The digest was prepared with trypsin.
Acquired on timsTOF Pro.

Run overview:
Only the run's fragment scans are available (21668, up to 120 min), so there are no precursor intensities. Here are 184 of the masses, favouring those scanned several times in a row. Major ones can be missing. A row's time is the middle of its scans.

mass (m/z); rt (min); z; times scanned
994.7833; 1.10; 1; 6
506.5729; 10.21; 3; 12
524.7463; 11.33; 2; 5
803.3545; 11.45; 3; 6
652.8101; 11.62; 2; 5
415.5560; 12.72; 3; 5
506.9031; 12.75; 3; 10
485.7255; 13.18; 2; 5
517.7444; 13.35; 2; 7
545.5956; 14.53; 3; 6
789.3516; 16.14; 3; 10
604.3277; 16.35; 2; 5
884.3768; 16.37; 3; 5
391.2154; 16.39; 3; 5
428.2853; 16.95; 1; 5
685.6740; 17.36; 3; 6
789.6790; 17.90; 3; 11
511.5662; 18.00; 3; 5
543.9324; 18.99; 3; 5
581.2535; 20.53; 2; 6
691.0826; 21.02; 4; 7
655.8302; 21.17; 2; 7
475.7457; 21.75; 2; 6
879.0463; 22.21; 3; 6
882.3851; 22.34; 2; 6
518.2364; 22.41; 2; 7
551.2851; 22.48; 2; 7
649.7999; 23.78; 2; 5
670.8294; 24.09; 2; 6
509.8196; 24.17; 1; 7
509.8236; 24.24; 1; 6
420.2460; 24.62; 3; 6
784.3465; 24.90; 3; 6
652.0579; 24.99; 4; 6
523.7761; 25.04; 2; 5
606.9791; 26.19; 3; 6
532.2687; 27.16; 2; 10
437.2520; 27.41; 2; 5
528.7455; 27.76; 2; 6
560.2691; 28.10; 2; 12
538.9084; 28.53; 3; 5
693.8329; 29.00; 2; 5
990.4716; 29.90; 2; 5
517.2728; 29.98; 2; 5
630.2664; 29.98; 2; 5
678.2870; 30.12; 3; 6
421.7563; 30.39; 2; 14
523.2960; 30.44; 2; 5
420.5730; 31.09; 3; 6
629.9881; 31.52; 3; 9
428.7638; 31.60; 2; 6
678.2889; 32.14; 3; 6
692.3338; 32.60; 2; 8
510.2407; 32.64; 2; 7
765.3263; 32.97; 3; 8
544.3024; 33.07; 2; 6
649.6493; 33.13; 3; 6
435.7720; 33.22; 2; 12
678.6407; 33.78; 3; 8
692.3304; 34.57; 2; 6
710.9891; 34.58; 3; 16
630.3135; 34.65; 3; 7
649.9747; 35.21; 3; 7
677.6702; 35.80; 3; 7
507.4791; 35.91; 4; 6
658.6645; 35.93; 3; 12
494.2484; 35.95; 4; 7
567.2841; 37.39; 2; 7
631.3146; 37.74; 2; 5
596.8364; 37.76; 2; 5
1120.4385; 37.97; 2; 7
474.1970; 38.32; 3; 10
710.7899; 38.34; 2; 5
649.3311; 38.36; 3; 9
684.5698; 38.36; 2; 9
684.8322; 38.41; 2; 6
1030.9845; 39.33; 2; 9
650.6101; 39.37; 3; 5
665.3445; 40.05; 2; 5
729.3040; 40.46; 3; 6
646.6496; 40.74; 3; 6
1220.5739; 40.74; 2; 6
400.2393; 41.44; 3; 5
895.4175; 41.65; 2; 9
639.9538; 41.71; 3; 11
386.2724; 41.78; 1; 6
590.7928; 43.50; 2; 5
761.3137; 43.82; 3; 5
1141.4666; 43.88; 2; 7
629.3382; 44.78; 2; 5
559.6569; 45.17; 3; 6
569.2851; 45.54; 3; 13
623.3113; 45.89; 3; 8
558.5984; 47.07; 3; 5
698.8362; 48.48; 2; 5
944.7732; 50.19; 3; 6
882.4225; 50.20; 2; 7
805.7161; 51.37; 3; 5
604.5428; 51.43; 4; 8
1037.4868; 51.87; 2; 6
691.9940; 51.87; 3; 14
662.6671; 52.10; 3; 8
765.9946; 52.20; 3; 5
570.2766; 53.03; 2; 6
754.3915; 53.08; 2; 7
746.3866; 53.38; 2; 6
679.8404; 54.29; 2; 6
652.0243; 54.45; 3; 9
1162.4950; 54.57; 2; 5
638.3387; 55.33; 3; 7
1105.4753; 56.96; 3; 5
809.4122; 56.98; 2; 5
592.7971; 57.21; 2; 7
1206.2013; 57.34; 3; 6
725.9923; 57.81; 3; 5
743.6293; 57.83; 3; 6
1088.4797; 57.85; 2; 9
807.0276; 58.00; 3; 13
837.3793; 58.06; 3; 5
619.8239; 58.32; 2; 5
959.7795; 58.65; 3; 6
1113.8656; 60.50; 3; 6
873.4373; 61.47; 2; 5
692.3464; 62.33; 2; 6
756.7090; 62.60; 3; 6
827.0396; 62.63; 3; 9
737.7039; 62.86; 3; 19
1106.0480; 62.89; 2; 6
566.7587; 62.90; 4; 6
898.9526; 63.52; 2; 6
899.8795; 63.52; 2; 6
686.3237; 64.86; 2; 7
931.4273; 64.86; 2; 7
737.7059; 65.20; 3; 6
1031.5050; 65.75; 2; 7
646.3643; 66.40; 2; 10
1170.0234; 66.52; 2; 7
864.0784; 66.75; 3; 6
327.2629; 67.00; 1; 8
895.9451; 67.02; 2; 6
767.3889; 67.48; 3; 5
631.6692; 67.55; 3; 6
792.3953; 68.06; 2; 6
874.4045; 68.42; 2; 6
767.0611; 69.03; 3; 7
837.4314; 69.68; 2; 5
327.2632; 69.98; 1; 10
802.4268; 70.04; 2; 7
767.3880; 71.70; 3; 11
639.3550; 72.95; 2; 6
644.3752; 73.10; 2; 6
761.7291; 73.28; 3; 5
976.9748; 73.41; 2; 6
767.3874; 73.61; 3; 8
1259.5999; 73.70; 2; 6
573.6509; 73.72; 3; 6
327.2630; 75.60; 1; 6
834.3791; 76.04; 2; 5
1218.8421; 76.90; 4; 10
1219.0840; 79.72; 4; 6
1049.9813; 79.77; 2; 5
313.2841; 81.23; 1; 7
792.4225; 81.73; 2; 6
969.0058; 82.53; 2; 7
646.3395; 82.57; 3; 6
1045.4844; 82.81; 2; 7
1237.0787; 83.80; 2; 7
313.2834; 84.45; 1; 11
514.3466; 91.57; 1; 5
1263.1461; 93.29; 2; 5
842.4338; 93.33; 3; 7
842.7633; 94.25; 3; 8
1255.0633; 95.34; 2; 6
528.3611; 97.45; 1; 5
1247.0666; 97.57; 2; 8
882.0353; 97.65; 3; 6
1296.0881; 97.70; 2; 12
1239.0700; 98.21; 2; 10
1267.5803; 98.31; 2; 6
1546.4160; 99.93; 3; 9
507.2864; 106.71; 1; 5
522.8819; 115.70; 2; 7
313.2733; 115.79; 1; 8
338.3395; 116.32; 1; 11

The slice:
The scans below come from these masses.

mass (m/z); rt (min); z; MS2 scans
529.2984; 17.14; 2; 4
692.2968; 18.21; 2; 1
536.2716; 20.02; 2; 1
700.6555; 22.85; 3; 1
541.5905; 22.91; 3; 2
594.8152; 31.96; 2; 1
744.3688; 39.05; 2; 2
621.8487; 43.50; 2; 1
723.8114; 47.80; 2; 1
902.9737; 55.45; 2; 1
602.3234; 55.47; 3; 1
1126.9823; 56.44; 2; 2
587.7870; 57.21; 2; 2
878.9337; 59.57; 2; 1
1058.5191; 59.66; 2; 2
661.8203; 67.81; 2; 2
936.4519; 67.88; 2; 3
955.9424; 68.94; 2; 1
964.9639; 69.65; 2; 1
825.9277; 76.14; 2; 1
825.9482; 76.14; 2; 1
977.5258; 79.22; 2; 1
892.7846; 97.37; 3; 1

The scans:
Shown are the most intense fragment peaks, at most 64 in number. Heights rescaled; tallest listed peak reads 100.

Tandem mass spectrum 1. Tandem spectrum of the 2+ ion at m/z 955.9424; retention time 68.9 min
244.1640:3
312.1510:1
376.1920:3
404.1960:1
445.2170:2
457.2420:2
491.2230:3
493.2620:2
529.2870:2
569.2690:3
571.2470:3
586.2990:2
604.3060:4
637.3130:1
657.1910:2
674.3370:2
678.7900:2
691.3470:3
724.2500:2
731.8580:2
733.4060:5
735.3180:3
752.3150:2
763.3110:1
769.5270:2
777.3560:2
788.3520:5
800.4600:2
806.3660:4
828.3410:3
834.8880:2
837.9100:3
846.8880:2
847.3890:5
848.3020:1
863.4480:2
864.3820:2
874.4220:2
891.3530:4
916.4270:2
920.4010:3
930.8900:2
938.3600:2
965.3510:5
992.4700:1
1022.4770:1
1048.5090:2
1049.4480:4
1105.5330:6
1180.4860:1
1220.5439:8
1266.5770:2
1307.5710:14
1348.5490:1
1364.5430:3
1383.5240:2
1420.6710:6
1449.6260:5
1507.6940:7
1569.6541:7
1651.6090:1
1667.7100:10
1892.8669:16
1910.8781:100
Assigned peaks:
- 244.1640: y2
- 404.1960: b4
- 491.2230: b5
- 586.2990: b6-H2O
- 604.3060: b6
- 691.3470: b7
- 733.4060: y6
- 788.3520: b8-H2O
- 806.3660: b8
- 846.8880: y16^2
- 920.4010: b10
- 1048.5090: y9
- 1049.4480: b11
- 1105.5330: y10
- 1220.5439: y11
- 1307.5710: y12
- 1420.6710: y13
- 1507.6940: y14
- 1667.7100: b16
- 1910.8781: p
Top hit: FAGQSLSDGGEEGFWVPK
Probability correct: 0.99

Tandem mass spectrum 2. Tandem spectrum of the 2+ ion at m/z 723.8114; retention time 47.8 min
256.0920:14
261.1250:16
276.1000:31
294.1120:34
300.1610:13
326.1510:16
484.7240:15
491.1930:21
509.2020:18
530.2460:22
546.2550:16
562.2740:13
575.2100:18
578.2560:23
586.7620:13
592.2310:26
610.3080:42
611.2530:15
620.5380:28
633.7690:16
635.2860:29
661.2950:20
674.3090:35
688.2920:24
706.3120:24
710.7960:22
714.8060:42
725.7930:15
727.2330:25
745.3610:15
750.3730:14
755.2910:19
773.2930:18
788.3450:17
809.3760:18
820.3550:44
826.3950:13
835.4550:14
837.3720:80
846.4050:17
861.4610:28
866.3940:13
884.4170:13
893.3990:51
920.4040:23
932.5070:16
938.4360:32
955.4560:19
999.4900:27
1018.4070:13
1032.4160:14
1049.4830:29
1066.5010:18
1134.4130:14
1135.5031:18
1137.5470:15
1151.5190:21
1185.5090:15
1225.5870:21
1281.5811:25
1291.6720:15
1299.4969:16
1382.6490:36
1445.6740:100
Assigned peaks:
- 261.1250: b2
- 276.1000: y2-H2O
- 294.1120: y2
- 491.1930: y4-H2O
- 509.2020: y4
- 546.2550: y5-CH4SO
- 592.2310: y5-H2O
- 674.3090: b6
- 714.8060: p-H2O^2
- 755.2910: y6-H2O
- 820.3550: b7-NH3
- 837.3720: b7
- 920.4040: b8-H2O
- 938.4360: b8
- 1066.5010: b9
- 1135.5031: b10-H2O
- 1281.5811: b11
Top hit: M[Oxidation]IGLENYTQSQM[Oxidation]
Probability correct: 0.99

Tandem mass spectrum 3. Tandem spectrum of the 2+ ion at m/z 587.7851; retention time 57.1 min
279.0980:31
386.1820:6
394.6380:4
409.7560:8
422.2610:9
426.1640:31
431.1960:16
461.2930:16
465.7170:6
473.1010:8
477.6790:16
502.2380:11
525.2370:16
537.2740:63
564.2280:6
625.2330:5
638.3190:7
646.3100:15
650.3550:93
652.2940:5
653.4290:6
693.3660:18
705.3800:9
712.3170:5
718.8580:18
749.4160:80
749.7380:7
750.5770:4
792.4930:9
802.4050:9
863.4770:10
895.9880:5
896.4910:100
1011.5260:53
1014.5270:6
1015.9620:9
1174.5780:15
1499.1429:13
Assigned peaks:
- 279.0980: b2
- 426.1640: b3
- 525.2370: b4
- 537.2740: y4
- 638.3190: b5
- 650.3550: y5
- 749.4160: y6
- 896.4910: y7
- 1011.5260: y8
- 1174.5780: p
Top hit: YDFVIAQYR
Probability correct: 0.90

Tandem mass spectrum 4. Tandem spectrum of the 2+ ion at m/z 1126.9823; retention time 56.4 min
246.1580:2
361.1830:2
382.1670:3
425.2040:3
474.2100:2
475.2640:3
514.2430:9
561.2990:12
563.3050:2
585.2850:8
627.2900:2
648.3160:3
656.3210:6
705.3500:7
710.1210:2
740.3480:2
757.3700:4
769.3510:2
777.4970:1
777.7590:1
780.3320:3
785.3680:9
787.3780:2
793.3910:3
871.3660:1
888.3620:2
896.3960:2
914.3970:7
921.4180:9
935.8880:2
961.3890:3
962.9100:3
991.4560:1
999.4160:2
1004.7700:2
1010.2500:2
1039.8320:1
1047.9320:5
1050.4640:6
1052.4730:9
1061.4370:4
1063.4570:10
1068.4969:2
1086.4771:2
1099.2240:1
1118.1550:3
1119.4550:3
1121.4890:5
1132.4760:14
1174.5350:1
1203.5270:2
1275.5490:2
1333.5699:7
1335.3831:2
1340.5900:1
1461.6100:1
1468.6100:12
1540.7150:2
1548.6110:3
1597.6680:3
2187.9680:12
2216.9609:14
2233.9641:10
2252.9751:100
Assigned peaks:
- 246.1580: y2
- 361.1830: y3
- 514.2430: b5
- 561.2990: y5
- 585.2850: b6
- 648.3160: y6
- 656.3210: b7
- 705.3500: y7
- 757.3700: a8
- 785.3680: b8
- 896.3960: b9-H2O
- 914.3970: b9
- 921.4180: y9
- 991.4560: y19^2
- 1050.4640: y10
- 1061.4370: b10
- 1121.4890: y11
- 1132.4760: b11
- 1174.5350: y12-H2O
- 1203.5270: b12
- 1461.6100: b14
- 1468.6100: y14
- 1548.6110: b15
- 1597.6680: y15
- 2252.9751: p
Top hit: AAELEAAEEM[Oxidation]AAEESGSSLDAR
Probability correct: 0.99

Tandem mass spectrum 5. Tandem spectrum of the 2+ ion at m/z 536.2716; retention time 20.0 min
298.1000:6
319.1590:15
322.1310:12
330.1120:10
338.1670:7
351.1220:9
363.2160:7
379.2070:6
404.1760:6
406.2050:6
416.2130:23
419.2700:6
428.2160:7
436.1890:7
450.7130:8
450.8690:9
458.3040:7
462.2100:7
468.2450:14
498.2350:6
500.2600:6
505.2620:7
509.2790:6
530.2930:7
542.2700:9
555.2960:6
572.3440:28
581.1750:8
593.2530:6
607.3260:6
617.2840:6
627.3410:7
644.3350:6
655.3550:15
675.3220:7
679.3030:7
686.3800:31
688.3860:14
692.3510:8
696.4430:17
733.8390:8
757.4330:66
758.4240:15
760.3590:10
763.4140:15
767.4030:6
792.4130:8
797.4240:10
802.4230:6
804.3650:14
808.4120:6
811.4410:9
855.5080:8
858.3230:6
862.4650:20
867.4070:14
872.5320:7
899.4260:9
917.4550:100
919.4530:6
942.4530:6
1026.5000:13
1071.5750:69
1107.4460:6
Assigned peaks:
- 450.7130: y8-NH3^2
- 458.3040: y4
- 462.2100: b9-NH3^2
- 572.3440: y5
- 757.4330: y7
- 917.4550: y8
Top hit: GPC[Carbamidomethyl]ANNVRAI
Probability correct: 0.90

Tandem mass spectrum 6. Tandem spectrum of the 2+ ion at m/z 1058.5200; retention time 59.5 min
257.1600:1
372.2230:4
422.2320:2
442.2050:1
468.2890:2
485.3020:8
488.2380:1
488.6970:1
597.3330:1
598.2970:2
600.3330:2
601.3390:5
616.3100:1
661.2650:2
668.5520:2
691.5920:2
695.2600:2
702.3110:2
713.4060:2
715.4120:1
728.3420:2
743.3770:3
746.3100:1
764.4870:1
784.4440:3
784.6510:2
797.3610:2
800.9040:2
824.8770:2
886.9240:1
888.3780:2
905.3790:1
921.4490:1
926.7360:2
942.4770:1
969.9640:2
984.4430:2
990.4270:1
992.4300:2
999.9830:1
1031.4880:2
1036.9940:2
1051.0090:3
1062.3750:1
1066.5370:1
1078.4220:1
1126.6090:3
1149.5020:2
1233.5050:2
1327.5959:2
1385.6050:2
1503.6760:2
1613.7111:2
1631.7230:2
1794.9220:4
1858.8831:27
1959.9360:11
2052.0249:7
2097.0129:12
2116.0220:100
Assigned peaks:
- 257.1600: y2-H2O
- 372.2230: y3
- 468.2890: b5
- 485.3020: y4
- 600.3330: y5
- 713.4060: y6
- 743.3770: b7
- 784.4440: y7
- 824.8770: y14^2
- 921.4490: y16-NH3^2
- 990.4270: b9
- 999.9830: y18-H2O^2
- 1126.6090: y10
- 1233.5050: b11
- 1385.6050: b13-H2O
- 1613.7111: b15-H2O
- 1631.7230: b15
- 1858.8831: y16
- 1959.9360: y17
- 2116.0220: p
Top hit: VGTPLM[Oxidation]QC[Carbamidomethyl]SQDVAIDLPQK
Probability correct: 0.99

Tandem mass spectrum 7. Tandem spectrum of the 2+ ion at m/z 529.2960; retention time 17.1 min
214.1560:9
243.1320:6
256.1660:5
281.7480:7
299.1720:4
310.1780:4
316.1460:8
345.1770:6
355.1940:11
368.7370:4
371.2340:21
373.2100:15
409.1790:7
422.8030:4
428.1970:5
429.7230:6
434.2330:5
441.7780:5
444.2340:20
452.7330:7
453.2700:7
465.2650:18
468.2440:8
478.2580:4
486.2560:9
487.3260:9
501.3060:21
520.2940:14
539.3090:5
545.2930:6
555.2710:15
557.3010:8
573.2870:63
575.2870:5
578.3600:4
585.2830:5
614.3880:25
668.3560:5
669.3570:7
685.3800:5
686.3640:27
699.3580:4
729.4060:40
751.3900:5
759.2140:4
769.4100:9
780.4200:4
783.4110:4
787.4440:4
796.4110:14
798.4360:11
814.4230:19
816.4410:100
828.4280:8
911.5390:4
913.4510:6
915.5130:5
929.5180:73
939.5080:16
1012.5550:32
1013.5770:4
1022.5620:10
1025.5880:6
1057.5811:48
Assigned peaks:
- 214.1560: a2
- 316.1460: internal LSD
- 355.1940: y3-H2O
- 373.2100: y3
- 465.2650: y8^2
- 486.2560: internal DIKE
- 501.3060: y4
- 520.2940: p-H2O^2
- 557.3010: b5
- 614.3880: y5
- 668.3560: b6-NH3
- 685.3800: b6
- 729.4060: y6
- 796.4110: b7-H2O
- 798.4360: y7-H2O
- 814.4230: b7
- 816.4410: y7
- 929.5180: y8
- 1057.5811: p
Top hit: [Carbamidomethyl]-ALSDIKEPK
Probability correct: 0.85

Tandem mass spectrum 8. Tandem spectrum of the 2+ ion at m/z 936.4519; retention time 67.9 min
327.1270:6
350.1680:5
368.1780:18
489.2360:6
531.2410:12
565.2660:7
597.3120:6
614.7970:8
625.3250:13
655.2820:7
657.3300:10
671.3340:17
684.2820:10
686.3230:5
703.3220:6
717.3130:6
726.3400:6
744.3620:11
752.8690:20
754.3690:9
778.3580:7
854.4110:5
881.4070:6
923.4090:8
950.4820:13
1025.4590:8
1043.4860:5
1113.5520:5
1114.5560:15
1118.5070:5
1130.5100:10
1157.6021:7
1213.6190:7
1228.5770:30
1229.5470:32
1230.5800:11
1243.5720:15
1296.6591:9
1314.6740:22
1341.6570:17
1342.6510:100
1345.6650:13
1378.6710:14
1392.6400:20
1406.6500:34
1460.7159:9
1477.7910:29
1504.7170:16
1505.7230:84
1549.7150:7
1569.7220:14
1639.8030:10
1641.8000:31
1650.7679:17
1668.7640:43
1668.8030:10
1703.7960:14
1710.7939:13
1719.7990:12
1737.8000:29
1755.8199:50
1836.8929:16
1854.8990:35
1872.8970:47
Assigned peaks:
- 350.1680: y3-H2O
- 368.1780: y3
- 531.2410: y4
- 614.7970: b11^2
- 625.3250: b6
- 671.3340: b12^2
- 752.8690: b13^2
- 950.4820: b9
- 1113.5520: b10
- 1228.5770: b11
- 1229.5470: y10-H2O
- 1341.6570: b12
- 1504.7170: b13
Top hit: VSTVTHPVEYDLYYSV
Probability correct: 0.90

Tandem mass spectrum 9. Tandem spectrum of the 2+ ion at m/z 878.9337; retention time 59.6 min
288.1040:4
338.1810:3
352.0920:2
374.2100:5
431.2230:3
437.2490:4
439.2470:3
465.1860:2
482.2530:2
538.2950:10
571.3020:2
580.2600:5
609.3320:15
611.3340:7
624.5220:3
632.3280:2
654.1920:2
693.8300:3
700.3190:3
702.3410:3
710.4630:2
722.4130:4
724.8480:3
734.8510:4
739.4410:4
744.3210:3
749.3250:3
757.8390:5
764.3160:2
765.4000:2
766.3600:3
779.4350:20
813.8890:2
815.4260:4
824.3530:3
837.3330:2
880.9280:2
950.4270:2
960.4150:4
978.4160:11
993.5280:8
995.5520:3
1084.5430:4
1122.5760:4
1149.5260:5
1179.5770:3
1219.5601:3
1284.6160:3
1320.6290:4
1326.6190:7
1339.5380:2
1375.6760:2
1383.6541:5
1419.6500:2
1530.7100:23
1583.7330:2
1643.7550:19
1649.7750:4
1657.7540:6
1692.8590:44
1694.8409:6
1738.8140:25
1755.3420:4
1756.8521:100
Assigned peaks:
- 338.1810: y2
- 374.2100: b3
- 431.2230: b4
- 437.2490: y3
- 538.2950: y4
- 609.3320: y5
- 722.4130: y6
- 764.3160: b7
- 779.4350: y7
- 813.8890: y15-NH3^2
- 950.4270: a9
- 960.4150: b9-H2O
- 978.4160: b9
- 993.5280: y9
- 1122.5760: y10
- 1179.5770: y11
- 1219.5601: b12
- 1320.6290: b13
- 1326.6190: y12
- 1383.6541: y13
- 1419.6500: b14
- 1530.7100: y14
- 1643.7550: y15
- 1756.8521: p
Top hit: LLM[Oxidation]GM[Oxidation]GEDVGLATVYR
Probability correct: 0.99

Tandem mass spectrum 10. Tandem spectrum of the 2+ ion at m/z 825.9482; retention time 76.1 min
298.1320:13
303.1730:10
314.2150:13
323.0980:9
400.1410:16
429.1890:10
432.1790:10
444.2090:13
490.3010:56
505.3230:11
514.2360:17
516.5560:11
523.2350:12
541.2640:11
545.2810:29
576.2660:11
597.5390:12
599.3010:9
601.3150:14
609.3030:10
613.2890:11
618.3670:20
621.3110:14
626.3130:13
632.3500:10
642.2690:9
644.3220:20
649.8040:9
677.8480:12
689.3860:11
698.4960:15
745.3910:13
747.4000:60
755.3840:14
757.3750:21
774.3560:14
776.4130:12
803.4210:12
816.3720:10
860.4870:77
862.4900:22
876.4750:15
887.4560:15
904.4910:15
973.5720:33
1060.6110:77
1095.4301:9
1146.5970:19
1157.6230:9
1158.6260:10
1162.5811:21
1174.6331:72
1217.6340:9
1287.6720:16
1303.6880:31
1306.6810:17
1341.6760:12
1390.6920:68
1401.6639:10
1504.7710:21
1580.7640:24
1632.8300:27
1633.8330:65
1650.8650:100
Assigned peaks:
- 444.2090: internal LSEN
- 490.3010: y4
- 618.3670: y5
- 747.4000: y6
- 774.3560: b7-NH3
- 860.4870: y7
- 887.4560: b8-NH3
- 904.4910: b8
- 973.5720: y8
- 1060.6110: y9
- 1157.6230: y10-NH3
- 1158.6260: y10-NH3 13C
- 1174.6331: y10
- 1303.6880: y11
- 1504.7710: b13
- 1650.8650: p
Top hit: FLSENSLLEQPFVK
Probability correct: 0.90

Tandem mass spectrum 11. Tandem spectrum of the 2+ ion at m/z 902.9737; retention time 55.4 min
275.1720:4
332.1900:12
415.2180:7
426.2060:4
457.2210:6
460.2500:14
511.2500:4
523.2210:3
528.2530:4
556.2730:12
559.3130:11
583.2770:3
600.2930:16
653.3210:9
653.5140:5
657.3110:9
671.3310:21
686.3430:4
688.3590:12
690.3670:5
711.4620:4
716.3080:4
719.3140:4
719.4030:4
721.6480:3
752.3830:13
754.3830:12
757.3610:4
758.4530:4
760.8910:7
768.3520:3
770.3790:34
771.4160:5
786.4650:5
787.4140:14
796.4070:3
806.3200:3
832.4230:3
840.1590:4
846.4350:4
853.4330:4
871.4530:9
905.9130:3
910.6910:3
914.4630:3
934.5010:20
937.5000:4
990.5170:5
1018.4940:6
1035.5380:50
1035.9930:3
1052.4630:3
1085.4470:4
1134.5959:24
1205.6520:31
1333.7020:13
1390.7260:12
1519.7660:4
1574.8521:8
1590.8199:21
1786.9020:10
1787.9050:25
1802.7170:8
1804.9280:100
Assigned peaks:
- 275.1720: y2
- 332.1900: y3
- 415.2180: b4
- 460.2500: y4
- 559.3130: y5
- 583.2770: b6-NH3
- 600.2930: b6
- 653.3210: b7-H2O
- 671.3310: b7
- 688.3590: y6
- 752.3830: b8-H2O
- 853.4330: b9-H2O
- 871.4530: b9
- 934.5010: y8
- 1035.5380: y9
- 1134.5959: y10
- 1205.6520: y11
- 1333.7020: y12
- 1390.7260: y13
- 1519.7660: y14
- 1590.8199: y15
- 1804.9280: p
Top hit: TLAEGQAVTFVEVQGQK
Probability correct: 0.99

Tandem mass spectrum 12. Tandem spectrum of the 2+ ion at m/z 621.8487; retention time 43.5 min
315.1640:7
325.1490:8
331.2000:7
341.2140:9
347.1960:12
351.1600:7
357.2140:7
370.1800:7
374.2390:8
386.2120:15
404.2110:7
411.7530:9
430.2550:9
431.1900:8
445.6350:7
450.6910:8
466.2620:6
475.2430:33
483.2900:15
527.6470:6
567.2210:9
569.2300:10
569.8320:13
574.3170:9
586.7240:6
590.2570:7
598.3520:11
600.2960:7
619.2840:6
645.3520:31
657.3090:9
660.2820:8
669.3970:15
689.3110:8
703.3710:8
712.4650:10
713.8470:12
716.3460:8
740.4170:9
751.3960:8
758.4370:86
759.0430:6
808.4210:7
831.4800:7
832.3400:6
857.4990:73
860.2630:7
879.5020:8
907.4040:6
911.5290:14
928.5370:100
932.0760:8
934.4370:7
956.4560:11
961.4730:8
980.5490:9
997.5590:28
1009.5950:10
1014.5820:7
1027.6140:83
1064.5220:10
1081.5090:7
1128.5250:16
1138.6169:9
Assigned peaks:
- 315.1640: b3
- 347.1960: y3
- 404.2110: y4
- 475.2430: y5
- 569.8320: y12-NH3^2
- 574.3170: y6
- 598.3520: b6
- 645.3520: y7
- 669.3970: b7
- 740.4170: y8-H2O
- 758.4370: y8
- 857.4990: y9
- 879.5020: b10-NH3
- 911.5290: y10-NH3
- 928.5370: y10
- 1009.5950: y11-H2O
- 1027.6140: y11
Top hit: SQVAVLAVAGAEK
Probability correct: 0.99

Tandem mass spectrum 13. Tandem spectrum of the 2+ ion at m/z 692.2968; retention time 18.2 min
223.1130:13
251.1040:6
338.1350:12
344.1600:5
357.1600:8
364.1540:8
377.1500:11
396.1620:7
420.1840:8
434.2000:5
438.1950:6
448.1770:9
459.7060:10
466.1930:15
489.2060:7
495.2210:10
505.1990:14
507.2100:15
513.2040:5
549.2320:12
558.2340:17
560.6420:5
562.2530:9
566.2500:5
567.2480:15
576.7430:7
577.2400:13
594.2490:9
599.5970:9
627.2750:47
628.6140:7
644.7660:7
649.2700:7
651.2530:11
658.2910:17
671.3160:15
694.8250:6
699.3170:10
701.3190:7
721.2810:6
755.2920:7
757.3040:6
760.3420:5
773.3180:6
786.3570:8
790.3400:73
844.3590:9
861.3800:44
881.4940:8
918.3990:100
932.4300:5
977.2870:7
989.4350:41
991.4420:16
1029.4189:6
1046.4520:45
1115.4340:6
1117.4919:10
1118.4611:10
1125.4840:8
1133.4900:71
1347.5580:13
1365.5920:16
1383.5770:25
Assigned peaks:
- 251.1040: b2
- 338.1350: b3
- 377.1500: b4-H2O
- 434.2000: internal YGNV
- 438.1950: a5
- 448.1770: b5-H2O
- 459.7060: y9^2
- 466.1930: b5
- 495.2210: y10^2
- 505.1990: b6-H2O
- 558.2340: y12-H2O^2
- 566.2500: a7
- 567.2480: y12^2
- 594.2490: b7
- 627.2750: y6
- 757.3040: b8
- 773.3180: y7-NH3
- 790.3400: y7
- 844.3590: y8-NH3
- 861.3800: y8
- 918.3990: y9
- 989.4350: y10
- 1029.4189: y11-NH3
- 1046.4520: y11
- 1133.4900: y12
- 1383.5770: p
Top hit: SYSGAGAYGNVHSN
Probability correct: 0.99

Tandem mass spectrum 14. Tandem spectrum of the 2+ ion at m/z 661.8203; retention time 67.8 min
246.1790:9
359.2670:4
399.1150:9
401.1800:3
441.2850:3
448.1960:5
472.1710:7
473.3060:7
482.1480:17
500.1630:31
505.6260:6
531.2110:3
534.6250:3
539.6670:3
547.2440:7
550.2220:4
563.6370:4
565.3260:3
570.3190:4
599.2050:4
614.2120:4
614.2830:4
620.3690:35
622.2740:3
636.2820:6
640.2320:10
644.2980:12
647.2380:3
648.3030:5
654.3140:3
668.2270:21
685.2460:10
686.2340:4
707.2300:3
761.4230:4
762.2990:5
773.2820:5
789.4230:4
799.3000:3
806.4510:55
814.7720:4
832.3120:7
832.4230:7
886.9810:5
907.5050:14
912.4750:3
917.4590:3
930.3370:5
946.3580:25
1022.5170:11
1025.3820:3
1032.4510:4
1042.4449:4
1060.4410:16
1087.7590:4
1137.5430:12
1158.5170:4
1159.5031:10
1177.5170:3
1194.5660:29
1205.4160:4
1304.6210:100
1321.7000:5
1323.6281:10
Assigned peaks:
- 246.1790: y2
- 359.2670: y3
- 399.1150: b4-NH3
- 448.1960: internal WFN
- 473.3060: y4
- 500.1630: b5-NH3
- 550.2220: internal DTWF
- 620.3690: y5
- 685.2460: b6-H2O
- 686.2340: b6-NH3
- 789.4230: y6-NH3
- 806.4510: y6
- 832.3120: b7-H2O
- 907.5050: y7
- 946.3580: b8-H2O
- 1022.5170: y8
- 1060.4410: b9-NH3
- 1137.5430: y9
- 1158.5170: b10-H2O
- 1159.5031: b10-NH3
- 1194.5660: y10
Top hit: QGDDTWFNIVK
Probability correct: 0.99

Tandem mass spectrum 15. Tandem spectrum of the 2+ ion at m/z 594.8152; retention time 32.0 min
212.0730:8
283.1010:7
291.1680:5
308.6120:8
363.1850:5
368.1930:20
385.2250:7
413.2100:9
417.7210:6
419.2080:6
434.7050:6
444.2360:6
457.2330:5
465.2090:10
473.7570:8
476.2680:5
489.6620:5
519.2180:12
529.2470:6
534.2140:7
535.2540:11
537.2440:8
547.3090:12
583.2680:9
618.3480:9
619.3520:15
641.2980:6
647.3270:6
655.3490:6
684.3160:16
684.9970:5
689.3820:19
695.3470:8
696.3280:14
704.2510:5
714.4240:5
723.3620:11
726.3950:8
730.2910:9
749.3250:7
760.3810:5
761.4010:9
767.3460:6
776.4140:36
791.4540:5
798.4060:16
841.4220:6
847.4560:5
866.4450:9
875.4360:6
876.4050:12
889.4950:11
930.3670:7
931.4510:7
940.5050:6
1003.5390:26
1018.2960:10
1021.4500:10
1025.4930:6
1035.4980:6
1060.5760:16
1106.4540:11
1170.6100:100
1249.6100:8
Assigned peaks:
- 283.1010: b4-NH3
- 363.1850: y3
- 413.2100: b5
- 473.7570: y10^2
- 476.2680: y4
- 547.3090: y5
- 618.3480: y6
- 689.3820: y7
- 695.3470: b9-H2O
- 696.3280: b9-NH3
- 776.4140: y8
- 889.4950: y9
- 1003.5390: y11
- 1025.4930: b12-NH3
- 1060.5760: y12
Top hit: QGGGLSAAALTDK
Probability correct: 0.99

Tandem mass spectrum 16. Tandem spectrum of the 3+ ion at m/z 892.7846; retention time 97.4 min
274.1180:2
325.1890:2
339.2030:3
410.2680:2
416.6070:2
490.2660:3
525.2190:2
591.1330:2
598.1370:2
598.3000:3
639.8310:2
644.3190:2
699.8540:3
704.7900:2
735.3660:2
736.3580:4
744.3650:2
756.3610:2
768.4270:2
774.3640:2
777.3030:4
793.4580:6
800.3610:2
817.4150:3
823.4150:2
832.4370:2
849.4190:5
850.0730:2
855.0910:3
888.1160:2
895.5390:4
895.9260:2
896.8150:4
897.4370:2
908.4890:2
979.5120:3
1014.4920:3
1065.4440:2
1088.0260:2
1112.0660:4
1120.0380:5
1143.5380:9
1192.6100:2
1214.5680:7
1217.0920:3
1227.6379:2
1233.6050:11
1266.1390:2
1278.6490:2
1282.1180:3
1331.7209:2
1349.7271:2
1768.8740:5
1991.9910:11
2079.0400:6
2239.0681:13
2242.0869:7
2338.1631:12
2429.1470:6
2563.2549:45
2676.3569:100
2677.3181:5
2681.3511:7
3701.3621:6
Assigned peaks:
- 339.2030: b3
- 490.2660: y8^2
- 598.3000: b5
- 639.8310: y11^2
- 793.4580: y6
- 823.4150: y15-NH3^2
- 855.0910: y23^3
- 908.4890: y7
- 979.5120: y8
- 1014.4920: b9
- 1120.0380: y20^2
- 1143.5380: b10
- 1214.5680: b11
- 1233.6050: y22^2
- 1278.6490: y11
- 1282.1180: y23^2
- 1331.7209: y12-H2O
- 1349.7271: y12
- 1768.8740: b17
- 1991.9910: y18
- 2079.0400: y19
- 2239.0681: y20
- 2338.1631: y21
- 2563.2549: y23
- 2676.3569: p
Top hit: IPQVC[Carbamidomethyl]SSLEEALAALDADREFLTK
Probability correct: 0.99

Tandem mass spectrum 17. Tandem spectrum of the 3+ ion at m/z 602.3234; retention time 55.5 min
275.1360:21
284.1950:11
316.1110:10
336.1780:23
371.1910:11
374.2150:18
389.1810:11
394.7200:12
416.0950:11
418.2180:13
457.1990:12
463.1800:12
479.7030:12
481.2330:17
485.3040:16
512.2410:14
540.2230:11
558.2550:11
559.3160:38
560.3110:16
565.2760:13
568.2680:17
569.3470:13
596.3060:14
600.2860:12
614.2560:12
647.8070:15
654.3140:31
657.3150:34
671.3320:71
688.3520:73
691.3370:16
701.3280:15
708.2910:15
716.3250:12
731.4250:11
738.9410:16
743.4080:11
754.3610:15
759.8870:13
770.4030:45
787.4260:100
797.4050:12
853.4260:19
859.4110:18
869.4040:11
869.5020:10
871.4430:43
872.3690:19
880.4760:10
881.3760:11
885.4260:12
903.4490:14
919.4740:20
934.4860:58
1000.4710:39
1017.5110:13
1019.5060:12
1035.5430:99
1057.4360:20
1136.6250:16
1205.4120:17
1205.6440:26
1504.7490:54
The same neutral mass as scan 11, at another charge and at about the same time. The peaks in common include that scan's b6, b7, b9, y5, y6, y8, y9 and y11.
Assigned peaks:
- 371.1910: internal LAEG
- 559.3160: y5
- 596.3060: p-H2O^3
- 600.2860: b6
- 654.3140: b7-NH3
- 671.3320: b7
- 688.3520: y6
- 770.4030: b8
- 787.4260: y7
- 853.4260: b9-H2O
- 871.4430: b9
- 934.4860: y8
- 1017.5110: y9-H2O
- 1035.5430: y9
- 1205.6440: y11
Top hit: TLAEGQAVTFVEVQGQK
Probability correct: 0.90

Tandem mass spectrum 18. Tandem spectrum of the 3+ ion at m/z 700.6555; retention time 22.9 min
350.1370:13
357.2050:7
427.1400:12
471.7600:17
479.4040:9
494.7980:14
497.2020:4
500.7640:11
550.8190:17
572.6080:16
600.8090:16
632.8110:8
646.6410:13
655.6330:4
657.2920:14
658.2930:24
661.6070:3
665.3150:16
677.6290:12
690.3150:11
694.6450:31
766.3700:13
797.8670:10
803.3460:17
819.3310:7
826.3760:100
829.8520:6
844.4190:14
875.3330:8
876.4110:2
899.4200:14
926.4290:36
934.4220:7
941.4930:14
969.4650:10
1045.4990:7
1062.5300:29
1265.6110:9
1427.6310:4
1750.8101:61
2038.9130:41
Assigned peaks:
- 350.1370: b3
- 600.8090: y11-CH4SO^2
- 632.8110: y11^2
- 690.3150: y12^2
- 694.6450: p-H2O^3
- 797.8670: y14^2
- 819.3310: b8-NH3
- 826.3760: y15^2
- 926.4290: y17^2
- 941.4930: y8-CH4SO
- 1045.4990: y9-NH3
- 1062.5300: y9
- 1750.8101: y16
Top hit: M[Oxidation]TTVGSQDTTGPM[Oxidation]TRDELK
Probability correct: 0.90

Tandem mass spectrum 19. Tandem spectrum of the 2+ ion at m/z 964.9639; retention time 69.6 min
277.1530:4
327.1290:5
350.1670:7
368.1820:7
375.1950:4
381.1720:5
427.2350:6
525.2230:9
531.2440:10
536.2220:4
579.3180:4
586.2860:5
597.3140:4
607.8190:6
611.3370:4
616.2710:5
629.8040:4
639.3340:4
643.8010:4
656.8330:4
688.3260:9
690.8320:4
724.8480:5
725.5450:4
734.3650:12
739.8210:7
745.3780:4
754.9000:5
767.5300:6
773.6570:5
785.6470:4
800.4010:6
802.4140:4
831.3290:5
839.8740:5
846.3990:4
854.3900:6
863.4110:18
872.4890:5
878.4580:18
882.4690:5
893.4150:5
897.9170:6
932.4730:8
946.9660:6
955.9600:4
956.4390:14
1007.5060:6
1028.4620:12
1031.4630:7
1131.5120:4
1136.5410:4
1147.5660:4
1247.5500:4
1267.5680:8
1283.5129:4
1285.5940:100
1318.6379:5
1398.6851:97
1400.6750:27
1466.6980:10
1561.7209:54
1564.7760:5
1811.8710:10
Assigned peaks:
- 277.1530: internal LY
- 350.1670: y3-H2O
- 368.1820: y3
- 531.2440: y4
- 690.8320: b12-H2O^2
- 878.4580: b8
- 955.9600: p-H2O^2
- 956.4390: p-NH3^2
- 1007.5060: b9
- 1285.5940: b11
- 1398.6851: b12
- 1811.8710: b15
Top hit: [Carbamidomethyl]-VSTVTHPVEYDLYYSV
Probability correct: 0.35

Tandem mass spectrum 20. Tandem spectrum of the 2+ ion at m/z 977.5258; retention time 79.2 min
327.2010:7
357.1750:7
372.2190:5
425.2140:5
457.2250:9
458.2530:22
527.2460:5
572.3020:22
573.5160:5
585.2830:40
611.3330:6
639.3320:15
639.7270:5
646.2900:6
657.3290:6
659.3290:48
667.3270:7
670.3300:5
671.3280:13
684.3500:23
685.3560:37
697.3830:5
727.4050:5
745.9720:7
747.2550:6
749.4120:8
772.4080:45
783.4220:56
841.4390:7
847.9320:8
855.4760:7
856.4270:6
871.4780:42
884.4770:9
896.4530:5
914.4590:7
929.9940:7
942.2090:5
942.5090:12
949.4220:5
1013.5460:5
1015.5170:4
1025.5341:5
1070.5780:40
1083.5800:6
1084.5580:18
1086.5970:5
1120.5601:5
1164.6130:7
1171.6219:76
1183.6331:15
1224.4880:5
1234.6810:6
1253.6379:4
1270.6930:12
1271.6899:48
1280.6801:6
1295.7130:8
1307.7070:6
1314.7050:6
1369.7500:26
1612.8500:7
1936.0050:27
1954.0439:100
Assigned peaks:
- 327.2010: internal QVV
- 357.1750: internal LDQ
- 457.2250: b4
- 458.2530: y4
- 572.3020: y5
- 585.2830: b5
- 659.3290: y6
- 667.3270: b6-NH3
- 684.3500: b6
- 749.4120: y14^2
- 772.4080: y7
- 783.4220: b7
- 871.4780: y8
- 884.4770: b8
- 942.5090: y9
- 1070.5780: y10
- 1083.5800: b10
- 1164.6130: b11-H2O
- 1171.6219: y11
- 1270.6930: y12
- 1295.7130: b12
- 1369.7500: y13
- 1612.8500: y15
- 1954.0439: p
Top hit: VELDQVVTQAVLSNPDVK
Probability correct: 0.99

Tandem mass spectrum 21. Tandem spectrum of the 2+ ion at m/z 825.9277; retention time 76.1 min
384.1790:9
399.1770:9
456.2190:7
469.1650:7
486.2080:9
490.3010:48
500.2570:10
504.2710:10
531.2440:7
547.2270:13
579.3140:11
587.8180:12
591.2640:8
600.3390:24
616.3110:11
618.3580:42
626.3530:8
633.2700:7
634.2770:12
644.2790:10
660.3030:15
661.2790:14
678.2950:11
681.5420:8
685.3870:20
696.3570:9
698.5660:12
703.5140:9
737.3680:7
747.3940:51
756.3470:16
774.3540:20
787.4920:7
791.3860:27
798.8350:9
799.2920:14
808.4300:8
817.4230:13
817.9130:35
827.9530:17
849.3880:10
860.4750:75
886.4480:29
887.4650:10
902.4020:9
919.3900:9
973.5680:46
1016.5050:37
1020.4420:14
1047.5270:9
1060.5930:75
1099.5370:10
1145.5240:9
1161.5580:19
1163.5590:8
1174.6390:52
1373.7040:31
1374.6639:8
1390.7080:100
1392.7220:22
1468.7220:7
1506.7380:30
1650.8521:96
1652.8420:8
Same precursor as scan 10 and at about the same time. Recurring here: scan 10's y4, y5, y6, y7, y8, y9 and y10.
Assigned peaks:
- 490.3010: y4
- 579.3140: y10-NH3^2
- 587.8180: y10^2
- 591.2640: b5
- 618.3580: y5
- 660.3030: b6-H2O
- 661.2790: b6-NH3
- 678.2950: b6
- 747.3940: y6
- 774.3540: b7-NH3
- 791.3860: b7
- 817.4230: p-NH3^2
- 860.4750: y7
- 886.4480: b8-H2O
- 887.4650: b8-NH3
- 973.5680: y8
- 1016.5050: b9-NH3
- 1060.5930: y9
- 1161.5580: b10
- 1174.6390: y10
- 1373.7040: y12-NH3
- 1390.7080: y12
- 1650.8521: p
Top hit: FLSENSLLEQPFVK
Probability correct: 0.99

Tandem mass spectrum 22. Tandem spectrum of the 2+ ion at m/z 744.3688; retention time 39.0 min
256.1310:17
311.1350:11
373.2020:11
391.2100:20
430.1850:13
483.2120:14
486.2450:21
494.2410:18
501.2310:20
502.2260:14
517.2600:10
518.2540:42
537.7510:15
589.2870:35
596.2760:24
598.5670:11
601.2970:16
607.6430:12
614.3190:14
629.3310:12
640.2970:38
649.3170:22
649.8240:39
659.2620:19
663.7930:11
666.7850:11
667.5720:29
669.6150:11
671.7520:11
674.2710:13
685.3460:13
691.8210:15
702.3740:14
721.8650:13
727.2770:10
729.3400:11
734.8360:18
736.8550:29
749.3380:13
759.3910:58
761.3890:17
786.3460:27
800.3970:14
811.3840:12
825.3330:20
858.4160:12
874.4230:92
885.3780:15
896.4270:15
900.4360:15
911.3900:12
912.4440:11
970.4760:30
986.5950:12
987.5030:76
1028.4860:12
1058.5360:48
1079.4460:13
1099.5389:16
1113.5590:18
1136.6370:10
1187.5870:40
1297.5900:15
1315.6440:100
Assigned peaks:
- 430.1850: b4
- 483.2120: b5-H2O
- 501.2310: b5
- 518.2540: y5
- 589.2870: y6
- 614.3190: b6
- 649.3170: y13-H2O^2
- 649.8240: y13-NH3^2
- 685.3460: y7-NH3
- 702.3740: y7
- 729.3400: b7
- 759.3910: y8
- 786.3460: b8
- 874.4230: y9
- 970.4760: b10
- 987.5030: y10
- 1058.5360: y11
- 1187.5870: y12
- 1315.6440: y13
Top hit: TAQEALDGLAGAQDK
Probability correct: 0.99

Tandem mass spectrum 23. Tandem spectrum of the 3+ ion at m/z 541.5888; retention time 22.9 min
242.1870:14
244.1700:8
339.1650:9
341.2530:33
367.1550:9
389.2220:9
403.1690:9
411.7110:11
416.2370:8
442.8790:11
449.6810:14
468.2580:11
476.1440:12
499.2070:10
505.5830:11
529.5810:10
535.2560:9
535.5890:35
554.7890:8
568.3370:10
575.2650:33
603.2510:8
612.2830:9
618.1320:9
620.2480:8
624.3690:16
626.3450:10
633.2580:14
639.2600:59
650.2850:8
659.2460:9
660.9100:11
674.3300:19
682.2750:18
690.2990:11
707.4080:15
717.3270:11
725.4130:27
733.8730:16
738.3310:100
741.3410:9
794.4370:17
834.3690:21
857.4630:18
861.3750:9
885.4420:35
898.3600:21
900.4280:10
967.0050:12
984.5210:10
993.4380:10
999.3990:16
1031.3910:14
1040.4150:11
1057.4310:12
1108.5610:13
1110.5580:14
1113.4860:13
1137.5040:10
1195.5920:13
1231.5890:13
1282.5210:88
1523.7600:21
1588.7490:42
Assigned peaks:
- 242.1870: b2
- 341.2530: b3
- 449.6810: y7^2
- 535.5890: p-H2O^3
- 575.2650: y5-CH4SO
- 624.3690: b6
- 633.2580: y11-NH3^2
- 639.2600: y5
- 674.3300: y6-CH4SO
- 707.4080: b7-H2O
- 725.4130: b7
- 738.3310: y6
- 885.4420: b8
- 898.3600: y7
- 984.5210: b9
- 999.3990: y8
- 1282.5210: y11
Top hit: KLVPEGTC[Carbamidomethyl]VEM[Oxidation]ESK
Probability correct: 0.80

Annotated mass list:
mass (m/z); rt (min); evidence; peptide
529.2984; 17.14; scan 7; [Carbamidomethyl]-ALSDIKEPK
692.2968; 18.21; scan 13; SYSGAGAYGNVHSN
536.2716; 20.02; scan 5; GPC[Carbamidomethyl]ANNVRAI
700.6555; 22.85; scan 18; M[Oxidation]TTVGSQDTTGPM[Oxidation]TRDELK
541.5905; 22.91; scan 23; KLVPEGTC[Carbamidomethyl]VEM[Oxidation]ESK (uncertain)
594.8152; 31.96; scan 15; QGGGLSAAALTDK
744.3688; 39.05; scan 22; TAQEALDGLAGAQDK
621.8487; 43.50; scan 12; SQVAVLAVAGAEK
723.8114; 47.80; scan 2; M[Oxidation]IGLENYTQSQM[Oxidation]
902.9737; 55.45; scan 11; TLAEGQAVTFVEVQGQK
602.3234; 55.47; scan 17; TLAEGQAVTFVEVQGQK
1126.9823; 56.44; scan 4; AAELEAAEEM[Oxidation]AAEESGSSLDAR
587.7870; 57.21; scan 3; YDFVIAQYR
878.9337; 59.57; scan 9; LLM[Oxidation]GM[Oxidation]GEDVGLATVYR
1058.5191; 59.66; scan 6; VGTPLM[Oxidation]QC[Carbamidomethyl]SQDVAIDLPQK
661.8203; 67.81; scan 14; QGDDTWFNIVK
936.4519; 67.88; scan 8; VSTVTHPVEYDLYYSV
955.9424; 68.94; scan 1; FAGQSLSDGGEEGFWVPK
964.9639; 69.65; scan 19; [Carbamidomethyl]-VSTVTHPVEYDLYYSV (only a guess)
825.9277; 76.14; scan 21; FLSENSLLEQPFVK
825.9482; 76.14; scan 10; FLSENSLLEQPFVK
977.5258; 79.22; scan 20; VELDQVVTQAVLSNPDVK
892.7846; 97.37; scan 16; IPQVC[Carbamidomethyl]SSLEEALAALDADREFLTK